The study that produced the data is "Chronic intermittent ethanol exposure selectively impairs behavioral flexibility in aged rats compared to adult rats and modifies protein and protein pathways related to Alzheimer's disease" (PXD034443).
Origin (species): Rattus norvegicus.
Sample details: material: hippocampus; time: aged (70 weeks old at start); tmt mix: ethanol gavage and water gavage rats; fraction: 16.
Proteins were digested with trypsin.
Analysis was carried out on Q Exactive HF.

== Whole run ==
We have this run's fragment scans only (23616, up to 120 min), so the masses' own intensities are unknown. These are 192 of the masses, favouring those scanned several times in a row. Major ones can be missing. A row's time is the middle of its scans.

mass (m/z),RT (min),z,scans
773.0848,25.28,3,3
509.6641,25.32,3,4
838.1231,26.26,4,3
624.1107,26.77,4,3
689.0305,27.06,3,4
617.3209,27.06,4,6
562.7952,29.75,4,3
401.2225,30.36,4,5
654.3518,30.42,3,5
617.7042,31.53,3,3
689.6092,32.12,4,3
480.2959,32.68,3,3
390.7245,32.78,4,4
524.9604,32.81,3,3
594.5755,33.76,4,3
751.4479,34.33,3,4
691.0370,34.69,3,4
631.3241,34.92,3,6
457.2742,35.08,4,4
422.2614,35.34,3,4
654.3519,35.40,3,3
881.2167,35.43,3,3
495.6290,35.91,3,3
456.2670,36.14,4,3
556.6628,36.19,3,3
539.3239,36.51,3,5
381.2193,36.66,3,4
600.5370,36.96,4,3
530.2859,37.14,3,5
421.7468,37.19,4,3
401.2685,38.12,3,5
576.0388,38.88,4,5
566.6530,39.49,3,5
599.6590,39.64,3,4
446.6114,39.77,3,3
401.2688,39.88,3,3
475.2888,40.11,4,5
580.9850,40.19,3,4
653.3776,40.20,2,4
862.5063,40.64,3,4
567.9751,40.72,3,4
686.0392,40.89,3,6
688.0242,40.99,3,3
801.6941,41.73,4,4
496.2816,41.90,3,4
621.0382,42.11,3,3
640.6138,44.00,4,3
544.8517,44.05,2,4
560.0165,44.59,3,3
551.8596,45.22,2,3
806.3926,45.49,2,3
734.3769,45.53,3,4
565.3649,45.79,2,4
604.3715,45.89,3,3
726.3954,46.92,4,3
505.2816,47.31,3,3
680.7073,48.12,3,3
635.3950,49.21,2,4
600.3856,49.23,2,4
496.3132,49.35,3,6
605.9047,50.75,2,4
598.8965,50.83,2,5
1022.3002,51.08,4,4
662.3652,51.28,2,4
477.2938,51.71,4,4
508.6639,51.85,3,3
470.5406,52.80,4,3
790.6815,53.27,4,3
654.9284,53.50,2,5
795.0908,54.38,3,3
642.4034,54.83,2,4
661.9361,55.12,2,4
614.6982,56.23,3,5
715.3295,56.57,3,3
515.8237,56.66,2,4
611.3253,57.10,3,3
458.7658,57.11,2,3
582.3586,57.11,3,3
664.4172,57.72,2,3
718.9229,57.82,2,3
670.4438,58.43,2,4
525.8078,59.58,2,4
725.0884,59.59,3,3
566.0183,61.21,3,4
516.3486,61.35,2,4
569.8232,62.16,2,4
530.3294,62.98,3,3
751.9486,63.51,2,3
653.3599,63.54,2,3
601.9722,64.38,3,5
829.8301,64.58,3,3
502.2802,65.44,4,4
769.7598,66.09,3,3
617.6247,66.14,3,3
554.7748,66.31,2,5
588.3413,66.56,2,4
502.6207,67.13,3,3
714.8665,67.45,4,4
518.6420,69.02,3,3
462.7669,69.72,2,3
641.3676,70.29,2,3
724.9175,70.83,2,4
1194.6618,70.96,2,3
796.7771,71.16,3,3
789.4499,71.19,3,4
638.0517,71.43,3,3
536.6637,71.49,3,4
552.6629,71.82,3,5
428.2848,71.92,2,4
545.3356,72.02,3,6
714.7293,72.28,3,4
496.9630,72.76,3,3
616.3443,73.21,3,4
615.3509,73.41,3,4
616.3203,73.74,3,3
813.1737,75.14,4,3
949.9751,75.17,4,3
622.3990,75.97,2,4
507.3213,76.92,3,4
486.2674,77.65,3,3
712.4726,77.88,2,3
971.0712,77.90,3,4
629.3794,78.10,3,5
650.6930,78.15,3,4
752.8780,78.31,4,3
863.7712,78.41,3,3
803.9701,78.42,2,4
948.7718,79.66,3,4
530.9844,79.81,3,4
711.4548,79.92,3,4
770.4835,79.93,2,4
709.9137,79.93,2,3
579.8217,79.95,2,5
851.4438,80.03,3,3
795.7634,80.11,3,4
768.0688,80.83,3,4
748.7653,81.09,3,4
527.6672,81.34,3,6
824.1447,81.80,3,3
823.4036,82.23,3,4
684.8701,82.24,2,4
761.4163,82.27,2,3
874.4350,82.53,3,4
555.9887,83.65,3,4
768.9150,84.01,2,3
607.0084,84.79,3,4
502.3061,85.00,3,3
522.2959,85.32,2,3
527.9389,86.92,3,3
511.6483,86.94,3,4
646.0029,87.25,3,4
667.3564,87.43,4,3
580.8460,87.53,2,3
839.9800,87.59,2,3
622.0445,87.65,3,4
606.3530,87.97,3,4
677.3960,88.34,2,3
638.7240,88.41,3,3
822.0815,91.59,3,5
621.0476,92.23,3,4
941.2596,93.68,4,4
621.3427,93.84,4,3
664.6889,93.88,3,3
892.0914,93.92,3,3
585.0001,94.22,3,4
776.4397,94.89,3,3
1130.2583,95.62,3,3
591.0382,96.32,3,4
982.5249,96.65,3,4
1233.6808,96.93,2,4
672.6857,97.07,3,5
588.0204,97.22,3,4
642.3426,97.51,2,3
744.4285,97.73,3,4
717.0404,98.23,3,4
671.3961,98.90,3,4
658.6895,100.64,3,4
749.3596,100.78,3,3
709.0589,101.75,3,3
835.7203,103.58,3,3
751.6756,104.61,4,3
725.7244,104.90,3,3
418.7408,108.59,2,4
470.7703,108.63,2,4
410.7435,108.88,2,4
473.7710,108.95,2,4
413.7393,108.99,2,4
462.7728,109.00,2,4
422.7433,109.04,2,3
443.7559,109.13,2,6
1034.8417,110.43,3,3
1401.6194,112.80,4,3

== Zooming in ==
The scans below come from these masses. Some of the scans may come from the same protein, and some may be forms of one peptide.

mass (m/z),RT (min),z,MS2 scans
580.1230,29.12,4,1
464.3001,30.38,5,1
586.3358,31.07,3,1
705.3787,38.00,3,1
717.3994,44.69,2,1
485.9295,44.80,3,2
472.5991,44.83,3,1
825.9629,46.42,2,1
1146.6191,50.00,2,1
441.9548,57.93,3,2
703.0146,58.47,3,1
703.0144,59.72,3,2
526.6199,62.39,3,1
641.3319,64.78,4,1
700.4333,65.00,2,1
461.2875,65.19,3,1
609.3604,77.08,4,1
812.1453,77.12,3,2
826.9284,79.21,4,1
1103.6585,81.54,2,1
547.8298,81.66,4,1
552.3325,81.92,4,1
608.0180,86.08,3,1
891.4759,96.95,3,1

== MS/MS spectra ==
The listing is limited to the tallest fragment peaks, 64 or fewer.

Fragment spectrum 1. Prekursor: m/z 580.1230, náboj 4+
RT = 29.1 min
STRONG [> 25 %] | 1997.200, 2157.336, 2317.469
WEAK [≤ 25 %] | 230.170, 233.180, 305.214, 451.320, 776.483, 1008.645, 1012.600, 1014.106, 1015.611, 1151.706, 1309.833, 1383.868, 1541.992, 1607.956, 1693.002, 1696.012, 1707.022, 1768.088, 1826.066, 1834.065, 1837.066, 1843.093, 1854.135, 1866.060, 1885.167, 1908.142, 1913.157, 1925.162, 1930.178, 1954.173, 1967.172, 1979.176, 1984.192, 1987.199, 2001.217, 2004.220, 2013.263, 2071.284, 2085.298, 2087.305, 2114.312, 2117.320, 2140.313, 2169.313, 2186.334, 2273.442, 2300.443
Proposed peptide: [+304.2071]-RK[+304.2071]DTK[+304.2071]PEVK[+304.2071]
ID confidence: 90%
Fragment annotation: p 2317.469, b3 1008.645, y4 776.483, y6 1309.833, b7 1768.088, y1 451.320, cleaved tag 305.214, b5 1541.992

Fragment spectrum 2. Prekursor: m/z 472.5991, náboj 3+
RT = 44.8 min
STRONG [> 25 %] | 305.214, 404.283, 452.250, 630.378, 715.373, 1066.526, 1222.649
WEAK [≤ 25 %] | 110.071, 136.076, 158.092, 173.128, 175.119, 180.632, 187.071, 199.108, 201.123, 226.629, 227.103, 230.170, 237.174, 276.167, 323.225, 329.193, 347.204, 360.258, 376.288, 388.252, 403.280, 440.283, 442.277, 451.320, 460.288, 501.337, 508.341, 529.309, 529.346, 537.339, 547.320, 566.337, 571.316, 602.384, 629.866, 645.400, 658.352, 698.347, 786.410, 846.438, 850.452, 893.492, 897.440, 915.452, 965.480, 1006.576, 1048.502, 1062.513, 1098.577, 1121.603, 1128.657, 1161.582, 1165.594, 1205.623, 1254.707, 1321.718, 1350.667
Proposed peptide: [+304.2071]-VPEAGE[-18.0106]SLATR
ID confidence: 65%
Lower-ranked matches: [+304.2071]-VPEAGES[-18.0106]LATR (confidence 20%)
The peaks do not settle the modification site.
Fragment annotation for the leading candidate: b1 404.283, cleaved tag 305.214, y7 715.373, b3 630.378, y1 175.119, y8 786.410, a1 376.288, y9 915.452, y3 347.204, b2 501.337, y6 658.352, y5-H2O 529.309, y9-H2O 897.440, internal PE 227.103, y5 547.320, internal PE-CO 199.108, y4 460.288, y3-H2O 329.193, y1-NH3 158.092, a3 602.384, y4-H2O 442.277, y2 276.167, internal SL 201.123, internal SL-CO 173.128, y7-NH3 698.347

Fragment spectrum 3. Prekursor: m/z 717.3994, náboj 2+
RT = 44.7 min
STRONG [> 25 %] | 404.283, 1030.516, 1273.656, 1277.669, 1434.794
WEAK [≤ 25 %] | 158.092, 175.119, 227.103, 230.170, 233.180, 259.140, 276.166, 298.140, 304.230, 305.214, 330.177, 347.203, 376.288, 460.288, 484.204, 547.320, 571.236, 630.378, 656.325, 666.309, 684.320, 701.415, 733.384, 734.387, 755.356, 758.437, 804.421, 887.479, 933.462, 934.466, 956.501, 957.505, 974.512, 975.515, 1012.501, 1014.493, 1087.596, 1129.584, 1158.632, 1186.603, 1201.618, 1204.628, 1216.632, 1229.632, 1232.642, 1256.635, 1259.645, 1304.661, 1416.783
Proposed peptide: [+304.2071]-VPEAGESLATR
ID confidence: 99%
Fragment annotation: y10 1030.516, b1 404.283, a1 376.288, y8 804.421, cleaved tag 305.214, y5 547.320, y1 175.119, y10-H2O 1012.501, b3 630.378, b6 887.479, b4 701.415, internal PEAGE 484.204, b5 758.437, y2-NH3 259.140, b7 iso1 975.515, internal PEAGES 571.236, y3-NH3 330.177, y1-NH3 158.092, b7 974.512, b8 1087.596, internal PEA 298.140, y3 347.203, y4 460.288, y7 733.384, b7-H2O iso1 957.505, b9 1158.632, y9 933.462, b7-H2O 956.501, y2 276.166

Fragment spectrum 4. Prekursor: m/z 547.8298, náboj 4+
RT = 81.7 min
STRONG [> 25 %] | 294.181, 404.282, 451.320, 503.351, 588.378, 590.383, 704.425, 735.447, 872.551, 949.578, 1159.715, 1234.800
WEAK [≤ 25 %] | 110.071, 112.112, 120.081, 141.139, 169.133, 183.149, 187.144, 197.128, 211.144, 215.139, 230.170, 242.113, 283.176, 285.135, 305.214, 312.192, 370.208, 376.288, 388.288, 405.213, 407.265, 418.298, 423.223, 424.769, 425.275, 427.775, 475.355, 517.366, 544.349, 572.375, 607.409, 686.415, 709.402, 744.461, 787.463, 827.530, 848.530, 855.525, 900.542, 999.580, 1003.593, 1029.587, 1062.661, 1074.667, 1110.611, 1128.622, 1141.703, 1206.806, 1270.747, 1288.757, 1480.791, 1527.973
Proposed peptide: [+304.2071]-VVSNT[-18.0106]IEPLTLFHK[+304.2071]
ID confidence: 85%
Fragment annotation: y2 588.378, a6 872.551, b1 404.282, y1 451.320, y7 1159.715, y3 735.447, b2 503.351, y5 949.578, b4 704.425, internal PLT-H2O 294.181, b3 590.383, y8-H2O 1270.747, H immonium 110.071, b7 1029.587, cleaved tag 305.214, F immonium 120.081, internal PLT 312.192, internal PL-CO 183.149, y6 1062.661, internal T[-18.0106]I-CO 169.133, y4 848.530, a1 376.288, internal T[-18.0106]I 197.128, internal PL 211.144, y8 1288.757, internal T[-18.0106]IEP 423.223, internal PLTL 425.275, b3-H2O 572.375, internal LT-CO 187.144, internal LT 215.139, y7-H2O 1141.703, y4^2+ 424.769, internal PLTLFH 709.402, b5 787.463, internal FH 285.135, a2 475.355, b4-H2O 686.415, b6 900.542

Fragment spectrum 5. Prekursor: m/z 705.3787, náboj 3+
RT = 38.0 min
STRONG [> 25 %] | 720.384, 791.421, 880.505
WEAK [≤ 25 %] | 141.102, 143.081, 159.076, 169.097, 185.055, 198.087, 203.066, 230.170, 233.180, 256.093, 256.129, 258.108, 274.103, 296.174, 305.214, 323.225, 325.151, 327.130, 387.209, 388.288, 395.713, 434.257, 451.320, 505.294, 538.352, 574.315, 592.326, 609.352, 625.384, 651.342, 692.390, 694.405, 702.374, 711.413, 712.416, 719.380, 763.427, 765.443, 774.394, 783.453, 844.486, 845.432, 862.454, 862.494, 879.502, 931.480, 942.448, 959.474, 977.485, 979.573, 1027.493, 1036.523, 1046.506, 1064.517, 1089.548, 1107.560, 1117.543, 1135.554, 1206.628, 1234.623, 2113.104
Proposed peptide: [+304.2071]-EASQAADSAVPASSSK[+304.2071]
ID confidence: 99%
Fragment annotation: y6 880.505, b5 791.421, b4 720.384, b4-H2O 702.374, y4 712.416, b6 862.454, b9 1135.554, b8 1064.517, y5 783.453, b8-H2O 1046.506, b7 977.485, y2 538.352, y3 625.384, b9-H2O 1117.543, b10 1234.623, b3 592.326, internal PA 169.097, b2 505.294, internal PA-CO 141.102, y1 451.320, internal ADS-H2O 256.093, b3-H2O 574.315, b7-H2O 959.474, b1 434.257, y7 979.573, internal AAD 258.108, internal PAS 256.129, b5-NH3 774.394, a9 1107.560, b6-NH3 845.432, internal ADS 274.103, internal DS 203.066, cleaved tag 305.214, internal AA 143.081, a4 692.390, y4-H2O 694.405, y6-H2O 862.494, a10 1206.628, internal AS 159.076, a5 763.427, internal DS-H2O 185.055, a8 1036.523, y5-H2O 765.443

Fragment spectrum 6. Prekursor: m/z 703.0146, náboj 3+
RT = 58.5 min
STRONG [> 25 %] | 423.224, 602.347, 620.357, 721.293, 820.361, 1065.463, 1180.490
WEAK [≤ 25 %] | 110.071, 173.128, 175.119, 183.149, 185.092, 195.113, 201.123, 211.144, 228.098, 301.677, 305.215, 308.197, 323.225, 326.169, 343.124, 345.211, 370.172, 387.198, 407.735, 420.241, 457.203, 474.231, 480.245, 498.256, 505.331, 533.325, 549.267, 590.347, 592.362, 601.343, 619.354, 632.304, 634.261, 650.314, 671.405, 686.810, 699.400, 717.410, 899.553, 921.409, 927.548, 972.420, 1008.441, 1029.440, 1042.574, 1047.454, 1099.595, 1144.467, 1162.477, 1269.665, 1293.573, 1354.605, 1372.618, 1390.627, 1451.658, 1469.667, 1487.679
Proposed peptide: [+304.2071]-DLSPPLN[+0.9840]GSTVSC[+57.0215]SPDR
ID confidence: 99%
Fragment annotation: b3 620.357, b3-H2O 602.347, y6 721.293, y10 1065.463, y11 1180.490, internal PPLN[+0.9840] 423.224, y7 820.361, y14 1487.679, b2 533.325, y8 921.409, y13 1390.627, b1 420.241, y1 175.119, b4-H2O 699.400, y5 634.261, y12 1293.573, b4 717.410, a3 592.362, internal PLN[+0.9840] 326.169, y9 1008.441, y4 474.231, y3-NH3 370.172, b8 1099.595, b6 927.548, y3 387.198, b7 1042.574, y11-H2O 1162.477, internal PPL 308.197, internal PL-CO 183.149, internal PPLN[+0.9840]G 480.245, y10-H2O 1047.454, y13-H2O 1372.618, y14-H2O 1469.667, internal LS-CO 173.128, b10-H2O 1269.665, y4-NH3 457.203, a2 505.331, cleaved tag 305.215, a6 899.553, internal LS 201.123, internal PL 211.144, internal PP 195.113, y13-H2O^2+ 686.810, internal SP 185.092

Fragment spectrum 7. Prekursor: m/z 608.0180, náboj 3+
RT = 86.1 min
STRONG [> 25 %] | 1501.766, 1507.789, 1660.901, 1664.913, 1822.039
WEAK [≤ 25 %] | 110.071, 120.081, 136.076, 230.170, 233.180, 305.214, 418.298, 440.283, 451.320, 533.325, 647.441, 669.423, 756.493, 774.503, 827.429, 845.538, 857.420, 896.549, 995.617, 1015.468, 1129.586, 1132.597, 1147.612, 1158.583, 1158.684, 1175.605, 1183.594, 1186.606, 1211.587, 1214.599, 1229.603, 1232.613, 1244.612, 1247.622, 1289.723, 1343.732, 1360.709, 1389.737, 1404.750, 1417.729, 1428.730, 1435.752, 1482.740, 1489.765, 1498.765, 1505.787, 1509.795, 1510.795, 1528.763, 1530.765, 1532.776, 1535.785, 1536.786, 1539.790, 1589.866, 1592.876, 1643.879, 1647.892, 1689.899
Proposed peptide: unassigned

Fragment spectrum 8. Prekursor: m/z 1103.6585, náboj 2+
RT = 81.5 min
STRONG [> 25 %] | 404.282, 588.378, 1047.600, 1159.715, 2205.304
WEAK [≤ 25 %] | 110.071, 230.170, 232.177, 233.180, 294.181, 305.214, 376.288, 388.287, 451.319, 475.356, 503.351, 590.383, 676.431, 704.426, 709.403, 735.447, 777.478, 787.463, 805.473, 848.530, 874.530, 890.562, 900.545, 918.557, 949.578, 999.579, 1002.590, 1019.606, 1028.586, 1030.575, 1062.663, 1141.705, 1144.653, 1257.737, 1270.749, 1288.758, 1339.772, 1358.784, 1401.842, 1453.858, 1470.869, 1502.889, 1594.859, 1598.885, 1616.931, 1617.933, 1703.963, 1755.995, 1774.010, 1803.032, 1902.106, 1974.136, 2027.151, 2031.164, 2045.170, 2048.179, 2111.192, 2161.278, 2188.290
Relative to scan 4, the neutral mass is about 18.01 Da heavier. Recurring here: scan 4's y1, y2, y3, y4, y5, y6, y7 and y8. Shifted by that mass: scan 4's b5 to 805.473, b6 to 918.557, b7 to 1047.600.
Proposed peptide: [+304.2071]-VVSNTIEPLTLFHK[+304.2071]
ID confidence: 99%
Fragment annotation: y7 1159.715, b7 1047.600, b1 404.282, y2 588.378, y3 735.447, y1 451.319, b2 503.351, b5 805.473, b6 918.557, y8 1288.758, y5 949.578, a1 376.288, y4 848.530, b4 704.426, cleaved tag 305.214, y12 1703.963, y13 1803.032, b3 590.383, y9 1401.842, b6-H2O 900.545, b9 1257.737, y8-H2O 1270.749, y10 1502.889, y11 iso1 1617.933, b10 1358.784, b13 1755.995, H immonium 110.071, b11-H2O 1453.858, a5 777.478, b5-H2O 787.463, a6 890.562, a7 1019.606, y11 1616.931, internal PLTLFH 709.403, y7-H2O 1141.705, b7-NH3 1030.575, y6 1062.663, b8 1144.653, a2 475.356, a4 676.431

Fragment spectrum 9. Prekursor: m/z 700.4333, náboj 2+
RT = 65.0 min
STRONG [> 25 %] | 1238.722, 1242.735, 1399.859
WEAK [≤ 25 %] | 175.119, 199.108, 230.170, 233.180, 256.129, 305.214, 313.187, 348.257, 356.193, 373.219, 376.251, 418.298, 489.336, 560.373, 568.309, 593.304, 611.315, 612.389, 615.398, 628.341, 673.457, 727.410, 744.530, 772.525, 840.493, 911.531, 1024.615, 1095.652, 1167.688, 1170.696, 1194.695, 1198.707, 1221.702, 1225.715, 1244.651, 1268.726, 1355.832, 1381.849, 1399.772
Proposed peptide: [+304.2071]-ALALVPGTPTR
ID confidence: 99%
Fragment annotation: p 1399.859, b4 673.457, b5 772.525, y6 628.341, y10 1024.615, b3 560.373, b1 376.251, y9 911.531, y6-NH3 611.315, b2 489.336, y3-NH3 356.193, y8 840.493, y1 175.119, y7 727.410, y3 373.219, a1 348.257, cleaved tag 305.214, internal PGT 256.129, a5 744.530

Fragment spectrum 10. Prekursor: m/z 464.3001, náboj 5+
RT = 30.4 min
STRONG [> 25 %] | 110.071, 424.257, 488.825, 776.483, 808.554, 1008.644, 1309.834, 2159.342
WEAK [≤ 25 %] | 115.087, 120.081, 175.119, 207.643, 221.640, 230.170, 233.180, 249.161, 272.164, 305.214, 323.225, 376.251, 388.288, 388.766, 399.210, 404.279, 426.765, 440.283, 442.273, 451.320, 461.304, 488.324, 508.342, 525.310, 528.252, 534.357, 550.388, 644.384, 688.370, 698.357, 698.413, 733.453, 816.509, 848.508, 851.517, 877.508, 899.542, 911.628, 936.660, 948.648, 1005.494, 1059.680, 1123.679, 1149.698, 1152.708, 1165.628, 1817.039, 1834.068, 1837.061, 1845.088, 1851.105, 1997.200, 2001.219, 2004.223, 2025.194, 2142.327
The same neutral mass as scan 1, in a different charge state. Shared peaks include scan 1's b3, y1, y4 and y6.
Proposed peptide: [+304.2071]-RK[+304.2071]DTK[+304.2071]PEVK[+304.2071]
ID confidence: 99%
Fragment annotation: b3 1008.644, y6 1309.834, y4 776.483, cleaved tag 305.214, y1 451.320, y2 550.388

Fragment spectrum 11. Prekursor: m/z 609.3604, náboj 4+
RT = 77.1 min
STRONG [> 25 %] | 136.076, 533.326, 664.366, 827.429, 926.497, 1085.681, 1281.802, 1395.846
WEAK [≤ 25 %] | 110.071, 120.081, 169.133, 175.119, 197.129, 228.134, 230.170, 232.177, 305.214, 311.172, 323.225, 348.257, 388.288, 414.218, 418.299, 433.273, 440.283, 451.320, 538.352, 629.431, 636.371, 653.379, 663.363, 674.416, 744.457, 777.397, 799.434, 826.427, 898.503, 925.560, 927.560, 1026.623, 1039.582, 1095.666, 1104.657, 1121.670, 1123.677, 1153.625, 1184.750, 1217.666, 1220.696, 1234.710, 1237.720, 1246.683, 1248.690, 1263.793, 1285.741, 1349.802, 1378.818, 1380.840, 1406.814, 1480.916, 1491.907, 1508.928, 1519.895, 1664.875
Proposed peptide: [+304.2071]-LDMYVLNPVK[+304.2071]DSK[+304.2071]
ID confidence: 99%
Fragment annotation: b4 827.429, y6 1281.802, b3 664.366, b5 926.497, Y immonium 136.076, y4 1085.681, y7 1395.846, b2 533.326, a4 799.434, y2 538.352, y1 451.320, y3 653.379, y5 1184.750, y8 1508.928, b6 1039.582, cleaved tag 305.214, internal PV-CO 169.133, b1 418.299, internal PVK[+304.2071]D 744.457, a5 898.503, internal PVK[+304.2071] 629.431, internal LN 228.134, y7-NH3 1378.818, a3 636.371, b7 1153.625, internal PV 197.129, y6-H2O 1263.793, internal NPV 311.172, y8-NH3 1491.907

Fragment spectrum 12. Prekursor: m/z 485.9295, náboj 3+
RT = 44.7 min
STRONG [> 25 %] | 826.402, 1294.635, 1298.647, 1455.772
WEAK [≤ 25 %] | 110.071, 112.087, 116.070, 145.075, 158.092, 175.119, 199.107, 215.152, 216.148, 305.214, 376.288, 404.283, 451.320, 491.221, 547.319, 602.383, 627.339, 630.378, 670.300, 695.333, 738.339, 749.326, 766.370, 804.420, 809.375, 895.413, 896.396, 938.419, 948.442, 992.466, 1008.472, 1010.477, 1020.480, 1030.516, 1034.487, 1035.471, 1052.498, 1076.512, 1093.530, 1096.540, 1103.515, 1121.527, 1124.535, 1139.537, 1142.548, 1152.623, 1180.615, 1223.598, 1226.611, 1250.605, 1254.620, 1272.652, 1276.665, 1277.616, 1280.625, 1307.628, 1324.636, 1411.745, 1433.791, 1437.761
Against scan 3, this peptide measures about 21.98 Da heavier. Shared peaks include scan 3's b1, b3, y1 and y5. Moved by the same mass: that scan's b9 to 1180.615, y8 to 826.402, y10 to 1052.498.
Proposed peptide: [+304.2071]-VPEAGESLATR with a sodium ion in place of a proton (+21.982 Da); the site is not settled
ID confidence: 90%
Fragment annotation: p 1455.772, y8 826.402, y10-NH3 1035.471, y1 175.119, b1 404.283, y10 1052.498, b3 630.378, y8-NH3 809.375, y5 547.319, a1 376.288, y7-NH3 738.339, R-NH3 immonium 112.087, cleaved tag 305.214, y9-NH3 938.419, y1-NH3 158.092, a3 602.383, b9 1180.615, a9 1152.623, y10-H2O 1034.487

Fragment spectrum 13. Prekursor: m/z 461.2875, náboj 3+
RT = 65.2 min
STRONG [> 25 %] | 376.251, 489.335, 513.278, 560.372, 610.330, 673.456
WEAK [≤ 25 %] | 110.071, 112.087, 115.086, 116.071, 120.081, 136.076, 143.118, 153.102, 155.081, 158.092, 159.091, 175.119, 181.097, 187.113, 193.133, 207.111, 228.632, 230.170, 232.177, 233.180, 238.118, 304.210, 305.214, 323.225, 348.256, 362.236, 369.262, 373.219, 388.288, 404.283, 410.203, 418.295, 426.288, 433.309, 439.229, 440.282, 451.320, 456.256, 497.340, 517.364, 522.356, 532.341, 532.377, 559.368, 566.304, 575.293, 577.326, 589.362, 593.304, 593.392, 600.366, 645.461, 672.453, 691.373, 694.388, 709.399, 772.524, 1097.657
Compared with scan 9, the neutral mass is about 18.01 Da lighter. The peaks in common include scan 9's b1, b2, b3, b4, b5, y1 and y3. Moved by the same mass: scan 9's y6 to 610.330, y7 to 709.399.
Proposed peptide: [+304.2071]-ALALVPGT[-18.0106]PTR
ID confidence: 90%
Fragment annotation: y6 610.330, b3 560.372, b4 673.456, b1 376.251, b2 489.335, y5 513.278, cleaved tag 305.214, a1 348.256, y1 175.119, y4^2+ 228.632, a4 645.461, y3 373.219, y4-NH3 439.229, a3 532.377, y6-NH3 593.304, y7 709.399, internal T[-18.0106]P 181.097, y1-NH3 158.092, y4 456.256, internal T[-18.0106]P-CO 153.102, internal PGT[-18.0106] 238.118, b5 772.524, internal PG 155.081, R-NH3 immonium 112.087, y3^2+ 187.113

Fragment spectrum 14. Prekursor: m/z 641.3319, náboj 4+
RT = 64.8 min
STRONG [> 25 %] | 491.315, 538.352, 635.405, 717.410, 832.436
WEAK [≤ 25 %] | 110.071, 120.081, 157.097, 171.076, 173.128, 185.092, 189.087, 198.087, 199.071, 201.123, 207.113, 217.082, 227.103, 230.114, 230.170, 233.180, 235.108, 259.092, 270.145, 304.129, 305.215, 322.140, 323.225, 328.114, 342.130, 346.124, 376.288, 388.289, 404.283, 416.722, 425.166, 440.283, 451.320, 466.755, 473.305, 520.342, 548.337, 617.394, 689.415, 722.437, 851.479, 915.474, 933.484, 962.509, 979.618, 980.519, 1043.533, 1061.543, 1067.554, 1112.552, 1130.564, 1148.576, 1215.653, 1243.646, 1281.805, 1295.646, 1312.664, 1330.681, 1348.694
Proposed peptide: [+304.2071]-VSPEDTQSLSFSEESPSK[+304.2071]
ID confidence: 99%
Fragment annotation: y3 635.405, b2 491.315, y2 538.352, b5 832.436, b4 717.410, y1 451.320, y4 722.437, b8-H2O 1130.564, b6 933.484, b1 404.283, F immonium 120.081, b8 1148.576, b6-H2O 915.474, internal PED 342.130, internal DT 217.082, b2-H2O 473.305, internal DT-H2O 199.071, b7-H2O 1043.533, internal SP-CO 157.097, b7 1061.543, y5 851.479, cleaved tag 305.215, internal SF-CO 207.113, internal DT-CO 189.087, internal SP 185.092, b10-H2O 1330.681, internal SF 235.108, internal EDT 346.124, internal SL-CO 173.128, internal EDT-H2O 328.114, y2-H2O 520.342, a1 376.288, y7 1067.554, y3-H2O 617.394, b9-H2O 1243.646, internal PE 227.103, internal TQ 230.114, a4 689.415, internal SFS-H2O 304.129, b10 1348.694, internal SL 201.123, y6 980.519, internal EE 259.092, internal SFS 322.140, y6-H2O 962.509

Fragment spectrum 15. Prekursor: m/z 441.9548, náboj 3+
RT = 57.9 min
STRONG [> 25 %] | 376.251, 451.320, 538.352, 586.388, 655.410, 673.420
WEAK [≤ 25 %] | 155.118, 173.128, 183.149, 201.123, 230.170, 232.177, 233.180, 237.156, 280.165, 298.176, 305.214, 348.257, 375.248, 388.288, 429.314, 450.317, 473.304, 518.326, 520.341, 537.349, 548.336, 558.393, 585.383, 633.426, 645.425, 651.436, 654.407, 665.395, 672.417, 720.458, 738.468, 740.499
Proposed peptide: [+304.2071]-APISLSK[+304.2071]
ID confidence: 75%
Lower-ranked matches: [+304.2071]-APLSISK[+304.2071] (confidence 25%)
The sequence fits with Ile and with Leu.
Fragment annotation for the leading candidate: b1 376.251, y2 538.352, b4-H2O 655.410, b4 673.420, y1 451.320, b3 586.388, internal IS-CO 173.128, a3 558.393, y4 738.468, y3 651.436, cleaved tag 305.214, a1 348.257, b2 473.304, internal PIS-H2O 280.165, internal IS 201.123, y2-H2O 520.341, a4 645.425, y4-H2O 720.458, internal PIS 298.176, y3-H2O 633.426

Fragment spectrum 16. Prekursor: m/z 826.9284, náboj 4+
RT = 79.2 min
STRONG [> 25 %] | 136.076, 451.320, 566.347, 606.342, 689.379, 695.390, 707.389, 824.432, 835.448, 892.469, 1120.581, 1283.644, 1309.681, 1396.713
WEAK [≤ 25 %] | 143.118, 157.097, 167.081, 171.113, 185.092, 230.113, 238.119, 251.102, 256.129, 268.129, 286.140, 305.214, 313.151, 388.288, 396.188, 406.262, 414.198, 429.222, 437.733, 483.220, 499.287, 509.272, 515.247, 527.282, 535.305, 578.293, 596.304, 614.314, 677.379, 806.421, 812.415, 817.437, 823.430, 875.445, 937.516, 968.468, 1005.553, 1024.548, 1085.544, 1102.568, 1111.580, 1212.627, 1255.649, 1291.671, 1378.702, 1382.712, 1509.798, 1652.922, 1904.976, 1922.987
Proposed peptide: [+304.2071]-TEATQGLDYVPSAGTISPTSSLEEDK[+304.2071]
ID confidence: 99%
Fragment annotation: b6 892.469, b8 1120.581, Y immonium 136.076, b4 707.389, y9 1309.681, y4 824.432, b3 606.342, y3 695.390, b5 835.448, y2 566.347, y1 451.320, b4-H2O 689.379, b9 1283.644, y10 1396.713, b7 1005.553, b10 1382.712, b5-H2O 817.437, internal QGLD 414.198, y16 1922.987, b2 535.305, b8-H2O 1102.568, internal GLD 286.140, y5 937.516, y6 1024.548, y7 1111.580, internal PSAGTI 527.282, y9-H2O 1291.671, internal PSA-H2O 238.119, internal GL 171.113, internal PS 185.092, a9 1255.649, internal PSAG 313.151, y4-H2O 806.421, cleaved tag 305.214, y3-H2O 677.379, internal GL-CO 143.118, y8 1212.627, b6-NH3 875.445, b1 406.262, internal TQ 230.113, internal PS-H2O 167.081, y16-H2O 1904.976, internal PSA 256.129, internal PS-CO 157.097, y10-H2O 1378.702, y11 1509.798

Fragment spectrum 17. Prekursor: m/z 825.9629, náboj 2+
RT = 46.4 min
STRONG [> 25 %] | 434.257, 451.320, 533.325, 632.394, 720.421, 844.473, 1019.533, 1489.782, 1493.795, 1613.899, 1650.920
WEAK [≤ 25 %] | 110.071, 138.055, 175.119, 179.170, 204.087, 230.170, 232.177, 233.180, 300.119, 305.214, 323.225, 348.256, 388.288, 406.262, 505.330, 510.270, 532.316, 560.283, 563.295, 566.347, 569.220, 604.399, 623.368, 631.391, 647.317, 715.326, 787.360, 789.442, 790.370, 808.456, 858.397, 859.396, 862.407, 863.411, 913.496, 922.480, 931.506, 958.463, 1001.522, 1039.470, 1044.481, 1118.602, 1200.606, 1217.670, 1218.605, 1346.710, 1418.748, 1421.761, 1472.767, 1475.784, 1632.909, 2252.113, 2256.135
Proposed peptide: [+304.2071]-EVVPDSPGDK[+304.2071]
ID confidence: 99%
Fragment annotation: p 1650.920, y7 1019.533, b3 632.394, b2 533.325, y4 720.421, b1 434.257, y1 451.320, b5 844.473, y8 1118.602, cleaved tag 305.214, b6 931.506, a3 604.399, b9 1200.606, a2 505.330, y7-H2O 1001.522, y6 922.480, y9 1217.670, a1 406.262, y2 566.347, y5-H2O 789.442, internal PDSPGD 569.220, y3 623.368, y7^2+ 510.270, internal PDS 300.119, b6-H2O 913.496

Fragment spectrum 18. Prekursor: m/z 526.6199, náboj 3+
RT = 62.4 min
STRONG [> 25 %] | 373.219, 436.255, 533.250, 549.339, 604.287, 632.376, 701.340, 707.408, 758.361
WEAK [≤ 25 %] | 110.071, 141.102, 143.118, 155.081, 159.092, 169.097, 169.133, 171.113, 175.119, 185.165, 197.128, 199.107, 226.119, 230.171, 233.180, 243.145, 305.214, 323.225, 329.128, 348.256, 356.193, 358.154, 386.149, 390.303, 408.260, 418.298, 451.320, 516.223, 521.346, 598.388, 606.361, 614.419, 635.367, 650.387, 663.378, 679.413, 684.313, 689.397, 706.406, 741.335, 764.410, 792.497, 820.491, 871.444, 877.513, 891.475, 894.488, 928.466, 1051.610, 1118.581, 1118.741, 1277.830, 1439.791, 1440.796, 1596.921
Proposed peptide: [+304.2071]-MLTGLGPAC[+57.0215]PTR
ID confidence: 99%
Fragment annotation: b4 707.408, y6 701.340, y7 758.361, y5 604.287, b1 436.255, y4 533.250, y3 373.219, b2 549.339, b3-H2O 632.376, b4-H2O 689.397, b3 650.387, y1 175.119, b6 877.513, internal GP 155.081, y3-NH3 356.193, cleaved tag 305.214, b5 820.491, internal PA-CO 141.102, y9 928.466, internal GL-CO 143.118, internal PA 169.097, a1 408.260, a5 792.497, y7-NH3 741.335, internal GPA 226.119, internal PAC[+57.0215] 329.128, y4-NH3 516.223, y8 871.444, a2 521.346, y6-NH3 684.313, internal GL 171.113, internal PT 199.107, internal GPAC[+57.0215] 386.149, a4 679.413

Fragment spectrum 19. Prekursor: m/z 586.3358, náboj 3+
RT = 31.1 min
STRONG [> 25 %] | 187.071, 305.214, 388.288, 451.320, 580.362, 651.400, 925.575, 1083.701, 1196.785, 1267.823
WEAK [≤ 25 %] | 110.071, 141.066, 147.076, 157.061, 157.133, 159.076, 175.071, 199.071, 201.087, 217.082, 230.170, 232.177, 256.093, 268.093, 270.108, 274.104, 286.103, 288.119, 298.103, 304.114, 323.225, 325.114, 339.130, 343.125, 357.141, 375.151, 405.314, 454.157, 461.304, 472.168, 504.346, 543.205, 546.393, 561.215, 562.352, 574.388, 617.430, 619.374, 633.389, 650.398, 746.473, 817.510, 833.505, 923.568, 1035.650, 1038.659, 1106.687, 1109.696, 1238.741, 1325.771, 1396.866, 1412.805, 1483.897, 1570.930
Proposed peptide: GESSEALK[+304.2071]AEK[+304.2071]
ID confidence: 99%
Fragment annotation: y3 651.400, y4 1083.701, y5 1196.785, y1 451.320, y6 1267.823, y2 580.362, b2 187.071, cleaved tag 305.214, a2 159.076, internal ALK[+304.2071] 617.430, y7 1396.866, internal ESS-H2O 286.103, y8 1483.897, internal ES 217.082, y9 1570.930, internal SEA 288.119, internal LK[+304.2071] 546.393, b3 274.104, internal EALK[+304.2071] 746.473, b3-H2O 256.093, internal SS-H2O 157.061, internal SSEA 375.151, internal ES-H2O 199.071, internal EA 201.087, internal ESS 304.114, y2-H2O 562.352, internal K[+304.2071]A 504.346, b4-H2O 343.125, y3-H2O 633.389, internal SS 175.071, internal SEA-H2O 270.108, b6-H2O 543.205, b5-H2O 472.168, internal SS-CO 147.076, b6 561.215

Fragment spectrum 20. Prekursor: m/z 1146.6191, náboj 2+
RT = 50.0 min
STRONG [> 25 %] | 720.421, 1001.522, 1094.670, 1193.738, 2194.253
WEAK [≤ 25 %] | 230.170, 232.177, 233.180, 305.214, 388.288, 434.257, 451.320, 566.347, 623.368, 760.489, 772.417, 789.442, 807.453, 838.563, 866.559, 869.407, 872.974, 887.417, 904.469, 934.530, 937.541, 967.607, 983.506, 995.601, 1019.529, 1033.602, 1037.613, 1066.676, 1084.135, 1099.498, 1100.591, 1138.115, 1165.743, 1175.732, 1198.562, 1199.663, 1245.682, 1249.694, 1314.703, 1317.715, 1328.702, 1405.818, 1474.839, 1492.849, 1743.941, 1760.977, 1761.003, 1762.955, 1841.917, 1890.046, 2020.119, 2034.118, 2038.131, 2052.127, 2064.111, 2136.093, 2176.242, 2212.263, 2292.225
Relative to scan 17, this peptide measures about 641.31 Da heavier. The peaks in common include scan 17's b1, y1, y2, y3 and y4. Shifted by that mass: scan 17's b9 to 1841.917 (b11 here).
Proposed peptide: [+304.2071]-EK[+304.2071]EVVPDS[+79.9663]PGDK[+304.2071]
ID confidence: 99%
Fragment annotation: b5 1193.738, y4 720.421, b4 1094.670, y7-H3PO4 1001.522, b8-H3PO4 1474.839, y1 451.320, b3 995.601, y5-H3PO4 789.442, p 2292.225, b7 1405.818, y7 1099.498, a5 1165.743, cleaved tag 305.214, y8-H3PO4 1100.591, b2 866.559, a4 1066.676, b11-H3PO4 1743.941, y2 566.347, b1 434.257, y5 887.417, a3 967.607, y3 623.368, p-NH3^2+ 1138.115, y11-H3PO4 1761.003, y6-H3PO4 904.469, b5-H2O 1175.732, internal K[+304.2071]EVV 760.489, y9-H3PO4 1199.663, y10-H3PO4 1328.702, b11 1841.917, y5-H2O 869.407, a2 838.563, y8 1198.562

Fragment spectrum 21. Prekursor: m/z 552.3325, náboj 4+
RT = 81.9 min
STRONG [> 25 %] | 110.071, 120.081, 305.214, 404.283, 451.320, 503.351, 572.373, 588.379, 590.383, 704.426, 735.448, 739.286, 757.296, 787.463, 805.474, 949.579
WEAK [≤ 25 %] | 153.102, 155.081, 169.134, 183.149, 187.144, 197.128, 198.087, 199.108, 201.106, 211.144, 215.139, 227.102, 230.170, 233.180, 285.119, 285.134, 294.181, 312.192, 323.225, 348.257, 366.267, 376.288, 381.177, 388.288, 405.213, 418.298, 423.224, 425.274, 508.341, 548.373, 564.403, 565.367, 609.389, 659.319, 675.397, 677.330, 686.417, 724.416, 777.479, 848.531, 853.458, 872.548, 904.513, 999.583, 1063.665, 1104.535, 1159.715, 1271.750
The same neutral mass as scan 8, at another charge and at about the same time. Recurring here: that scan's b4, b5, y1, y2, y3, y4, y5 and y7.
Proposed peptide: [+304.2071]-VVSNTIEPLTLFHK[+304.2071]
ID confidence: 99%
Fragment annotation: y2 588.379, y1 451.320, b1 404.283, b2 503.351, y3 735.448, b4 704.426, b3 590.383, b5 805.474, b5-H2O 787.463, cleaved tag 305.214, H immonium 110.071, F immonium 120.081, y5 949.579, b3-H2O 572.373, internal PLT 312.192, internal TI-CO 187.144, y7 1159.715, a1 376.288, internal PL-CO 183.149, internal PLT-H2O 294.181, internal TI 215.139, internal PL 211.144, y4 848.531, internal TI-H2O 197.128, internal EP-CO 199.108, internal PLTL 425.274, a5 777.479, b4-H2O 686.417, internal EP 227.102, internal FH 285.134

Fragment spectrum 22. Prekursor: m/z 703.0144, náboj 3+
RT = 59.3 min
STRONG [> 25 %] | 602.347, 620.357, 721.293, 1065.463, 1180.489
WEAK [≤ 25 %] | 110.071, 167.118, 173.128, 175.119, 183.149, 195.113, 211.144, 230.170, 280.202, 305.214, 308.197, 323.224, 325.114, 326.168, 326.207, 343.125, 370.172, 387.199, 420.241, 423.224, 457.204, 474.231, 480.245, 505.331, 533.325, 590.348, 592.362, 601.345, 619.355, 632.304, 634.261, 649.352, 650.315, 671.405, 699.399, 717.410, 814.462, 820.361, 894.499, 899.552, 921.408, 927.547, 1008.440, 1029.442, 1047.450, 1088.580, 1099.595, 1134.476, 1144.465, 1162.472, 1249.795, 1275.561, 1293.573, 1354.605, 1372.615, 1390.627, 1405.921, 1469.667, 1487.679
The same precursor as scan 6. Recurring here: scan 6's y7, y8, y9, y10, y11, y12, y13 and y14.
Proposed peptide: [+304.2071]-DLSPPLN[+0.9840]GSTVSC[+57.0215]SPDR
ID confidence: 99%
Fragment annotation: b3 620.357, b3-H2O 602.347, y11 1180.489, y6 721.293, y10 1065.463, b2 533.325, b1 420.241, y13 1390.627, y7 820.361, y14 1487.679, y12 1293.573, internal PPLN[+0.9840] 423.224, y1 175.119, y8 921.408, y11-H2O 1162.472, y9 1008.440, a3 592.362, y5 634.261, b4-H2O 699.399, b4 717.410, b6 927.547, y3-NH3 370.172, internal PL-CO 183.149, y4 474.231, y13-H2O 1372.615, y3 387.199, internal PLN[+0.9840] 326.168, internal PPL 308.197, internal PPLN[+0.9840]G 480.245, y14-H2O 1469.667, y10-H2O 1047.450, y12-H2O 1275.561, a6 899.552, a2 505.331, internal PL 211.144, b8 1099.595, cleaved tag 305.214, y4-NH3 457.204, b5 814.462, internal PP 195.113, internal PP-CO 167.118

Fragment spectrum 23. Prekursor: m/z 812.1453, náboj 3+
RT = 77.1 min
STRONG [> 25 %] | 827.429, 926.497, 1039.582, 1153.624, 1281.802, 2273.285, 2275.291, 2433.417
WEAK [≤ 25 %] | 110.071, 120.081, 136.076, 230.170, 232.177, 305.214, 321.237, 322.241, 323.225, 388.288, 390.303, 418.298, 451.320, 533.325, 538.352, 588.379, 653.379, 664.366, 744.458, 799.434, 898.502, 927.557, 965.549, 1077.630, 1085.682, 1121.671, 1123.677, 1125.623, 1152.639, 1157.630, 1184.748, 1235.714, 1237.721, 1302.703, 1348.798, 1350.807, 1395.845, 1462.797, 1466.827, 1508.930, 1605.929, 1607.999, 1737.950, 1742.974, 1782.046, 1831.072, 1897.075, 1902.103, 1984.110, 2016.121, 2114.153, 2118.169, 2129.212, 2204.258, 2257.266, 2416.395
Same neutral mass as scan 11, at another charge and at about the same time. Shared peaks include that scan's y1, y2, y3, y4, y5, y6, y7 and y8.
Proposed peptide: [+304.2071]-LDMYVLNPVK[+304.2071]DSK[+304.2071]
ID confidence: 99%
Fragment annotation: y6 1281.802, b4 827.429, b5 926.497, b7 1153.624, b6 1039.582, b2 533.325, y2 538.352, b3 664.366, y7 1395.845, y4 1085.682, y8 1508.930, y3 653.379, b1 418.298, b11 1897.075, y1 451.320, cleaved tag 305.214, a4 799.434, Y immonium 136.076, b10 1782.046, y11 1902.103, a1 390.303, y9 1607.999, internal PVK[+304.2071]D 744.458, y5 1184.748, a5 898.502, a7 1125.623, b12 1984.110

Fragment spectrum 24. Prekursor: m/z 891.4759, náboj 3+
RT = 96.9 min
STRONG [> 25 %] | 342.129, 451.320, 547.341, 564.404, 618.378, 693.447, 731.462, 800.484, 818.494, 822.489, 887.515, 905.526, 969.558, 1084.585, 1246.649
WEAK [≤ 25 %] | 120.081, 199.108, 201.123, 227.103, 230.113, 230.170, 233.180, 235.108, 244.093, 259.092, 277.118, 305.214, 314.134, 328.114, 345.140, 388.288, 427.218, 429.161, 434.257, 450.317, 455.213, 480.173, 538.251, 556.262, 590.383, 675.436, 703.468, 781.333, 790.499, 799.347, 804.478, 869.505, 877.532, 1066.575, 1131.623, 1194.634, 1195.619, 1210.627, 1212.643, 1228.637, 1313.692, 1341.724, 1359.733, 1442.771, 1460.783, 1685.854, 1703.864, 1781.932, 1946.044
Proposed peptide: [+304.2071]-ELALSSPEDLTQDFEELK[+304.2071]
ID confidence: 99%
Fragment annotation: y1 451.320, b6 905.526, b4 731.462, b6-H2O 887.515, b3 618.378, b5 818.494, y2 564.404, internal PED 342.129, b9 1246.649, y3 693.447, y4 822.489, y6 1084.585, y5 969.558, b5-H2O 800.484, b2 547.341, b10 1359.733, b1 434.257, b8 1131.623, b11 1460.783, y7 1212.643, F immonium 120.081, internal TQD 345.140, internal SPED 429.161, y8 1313.692, internal PE 227.103, a6 877.532, b11-H2O 1442.771, y4-H2O 804.478, internal PEDL 455.213, y3-H2O 675.436, y7-NH3 1195.619, cleaved tag 305.214, internal QD 244.093, b9-H2O 1228.637, internal TQ 230.113, internal FE 277.118, b13 1703.864, y7-H2O 1194.634, a4 703.468, y6-H2O 1066.575, internal PEDLT 556.262, b13-H2O 1685.854, internal PE-CO 199.108, internal LS 201.123, a5 790.499, internal EE 259.092, a3 590.383, b10-H2O 1341.724, internal SPE 314.134

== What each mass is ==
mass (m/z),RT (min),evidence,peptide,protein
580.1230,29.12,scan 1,[+304.2071]-RK[+304.2071]DTK[+304.2071]PEVK[+304.2071],Map1a
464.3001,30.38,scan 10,[+304.2071]-RK[+304.2071]DTK[+304.2071]PEVK[+304.2071],Map1a
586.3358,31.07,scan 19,GESSEALK[+304.2071]AEK[+304.2071],Map1a
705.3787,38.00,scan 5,[+304.2071]-EASQAADSAVPASSSK[+304.2071],Map1a
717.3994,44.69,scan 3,[+304.2071]-VPEAGESLATR,Map1a
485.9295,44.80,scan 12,[+304.2071]-VPEAGESLATR with a sodium ion in place of a proton (+21.982 Da); the site is not settled,Map1a
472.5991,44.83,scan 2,[+304.2071]-VPEAGE[-18.0106]SLATR (site uncertain),Map1a
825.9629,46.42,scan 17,[+304.2071]-EVVPDSPGDK[+304.2071],Map1a
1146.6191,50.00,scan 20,[+304.2071]-EK[+304.2071]EVVPDS[+79.9663]PGDK[+304.2071],Map1a
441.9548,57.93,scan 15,[+304.2071]-APISLSK[+304.2071] (I or L uncertain),Map1a (or a close relative)
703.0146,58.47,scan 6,[+304.2071]-DLSPPLN[+0.9840]GSTVSC[+57.0215]SPDR,Map1a
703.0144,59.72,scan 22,[+304.2071]-DLSPPLN[+0.9840]GSTVSC[+57.0215]SPDR,Map1a
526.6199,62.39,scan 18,[+304.2071]-MLTGLGPAC[+57.0215]PTR,Map1a
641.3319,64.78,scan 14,[+304.2071]-VSPEDTQSLSFSEESPSK[+304.2071],Map1a
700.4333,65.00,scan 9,[+304.2071]-ALALVPGTPTR,Map1a
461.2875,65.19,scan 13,[+304.2071]-ALALVPGT[-18.0106]PTR,Map1a
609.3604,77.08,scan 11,[+304.2071]-LDMYVLNPVK[+304.2071]DSK[+304.2071],Map1a
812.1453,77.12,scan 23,[+304.2071]-LDMYVLNPVK[+304.2071]DSK[+304.2071],Map1a
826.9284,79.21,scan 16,[+304.2071]-TEATQGLDYVPSAGTISPTSSLEEDK[+304.2071],Map1a
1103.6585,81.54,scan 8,[+304.2071]-VVSNTIEPLTLFHK[+304.2071],Map1a
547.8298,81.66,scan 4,[+304.2071]-VVSNT[-18.0106]IEPLTLFHK[+304.2071],Map1a
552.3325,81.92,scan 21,[+304.2071]-VVSNTIEPLTLFHK[+304.2071],Map1a
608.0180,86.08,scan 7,unassigned,-
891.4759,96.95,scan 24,[+304.2071]-ELALSSPEDLTQDFEELK[+304.2071],Map1a

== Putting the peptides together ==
- Scans 1, 2, 3, 4, 5, 6, 8, 9, 10, 11, 12, 13, 14, 15, 16, 17, 18, 19, 20, 21, 22, 23 and 24: 15 peptides of Microtubule-associated protein 1A (Map1a, P34926). These scans cover residues 179-192, 198-210, 382-392, 449-457, 522-539, 591-602, 783-798, 878-903, 1177-1194, 1900-1910, 1941-1952, 2034-2057 and 2170-2180 of its 2774 residues. 1 of the peptides could also come from a close relative.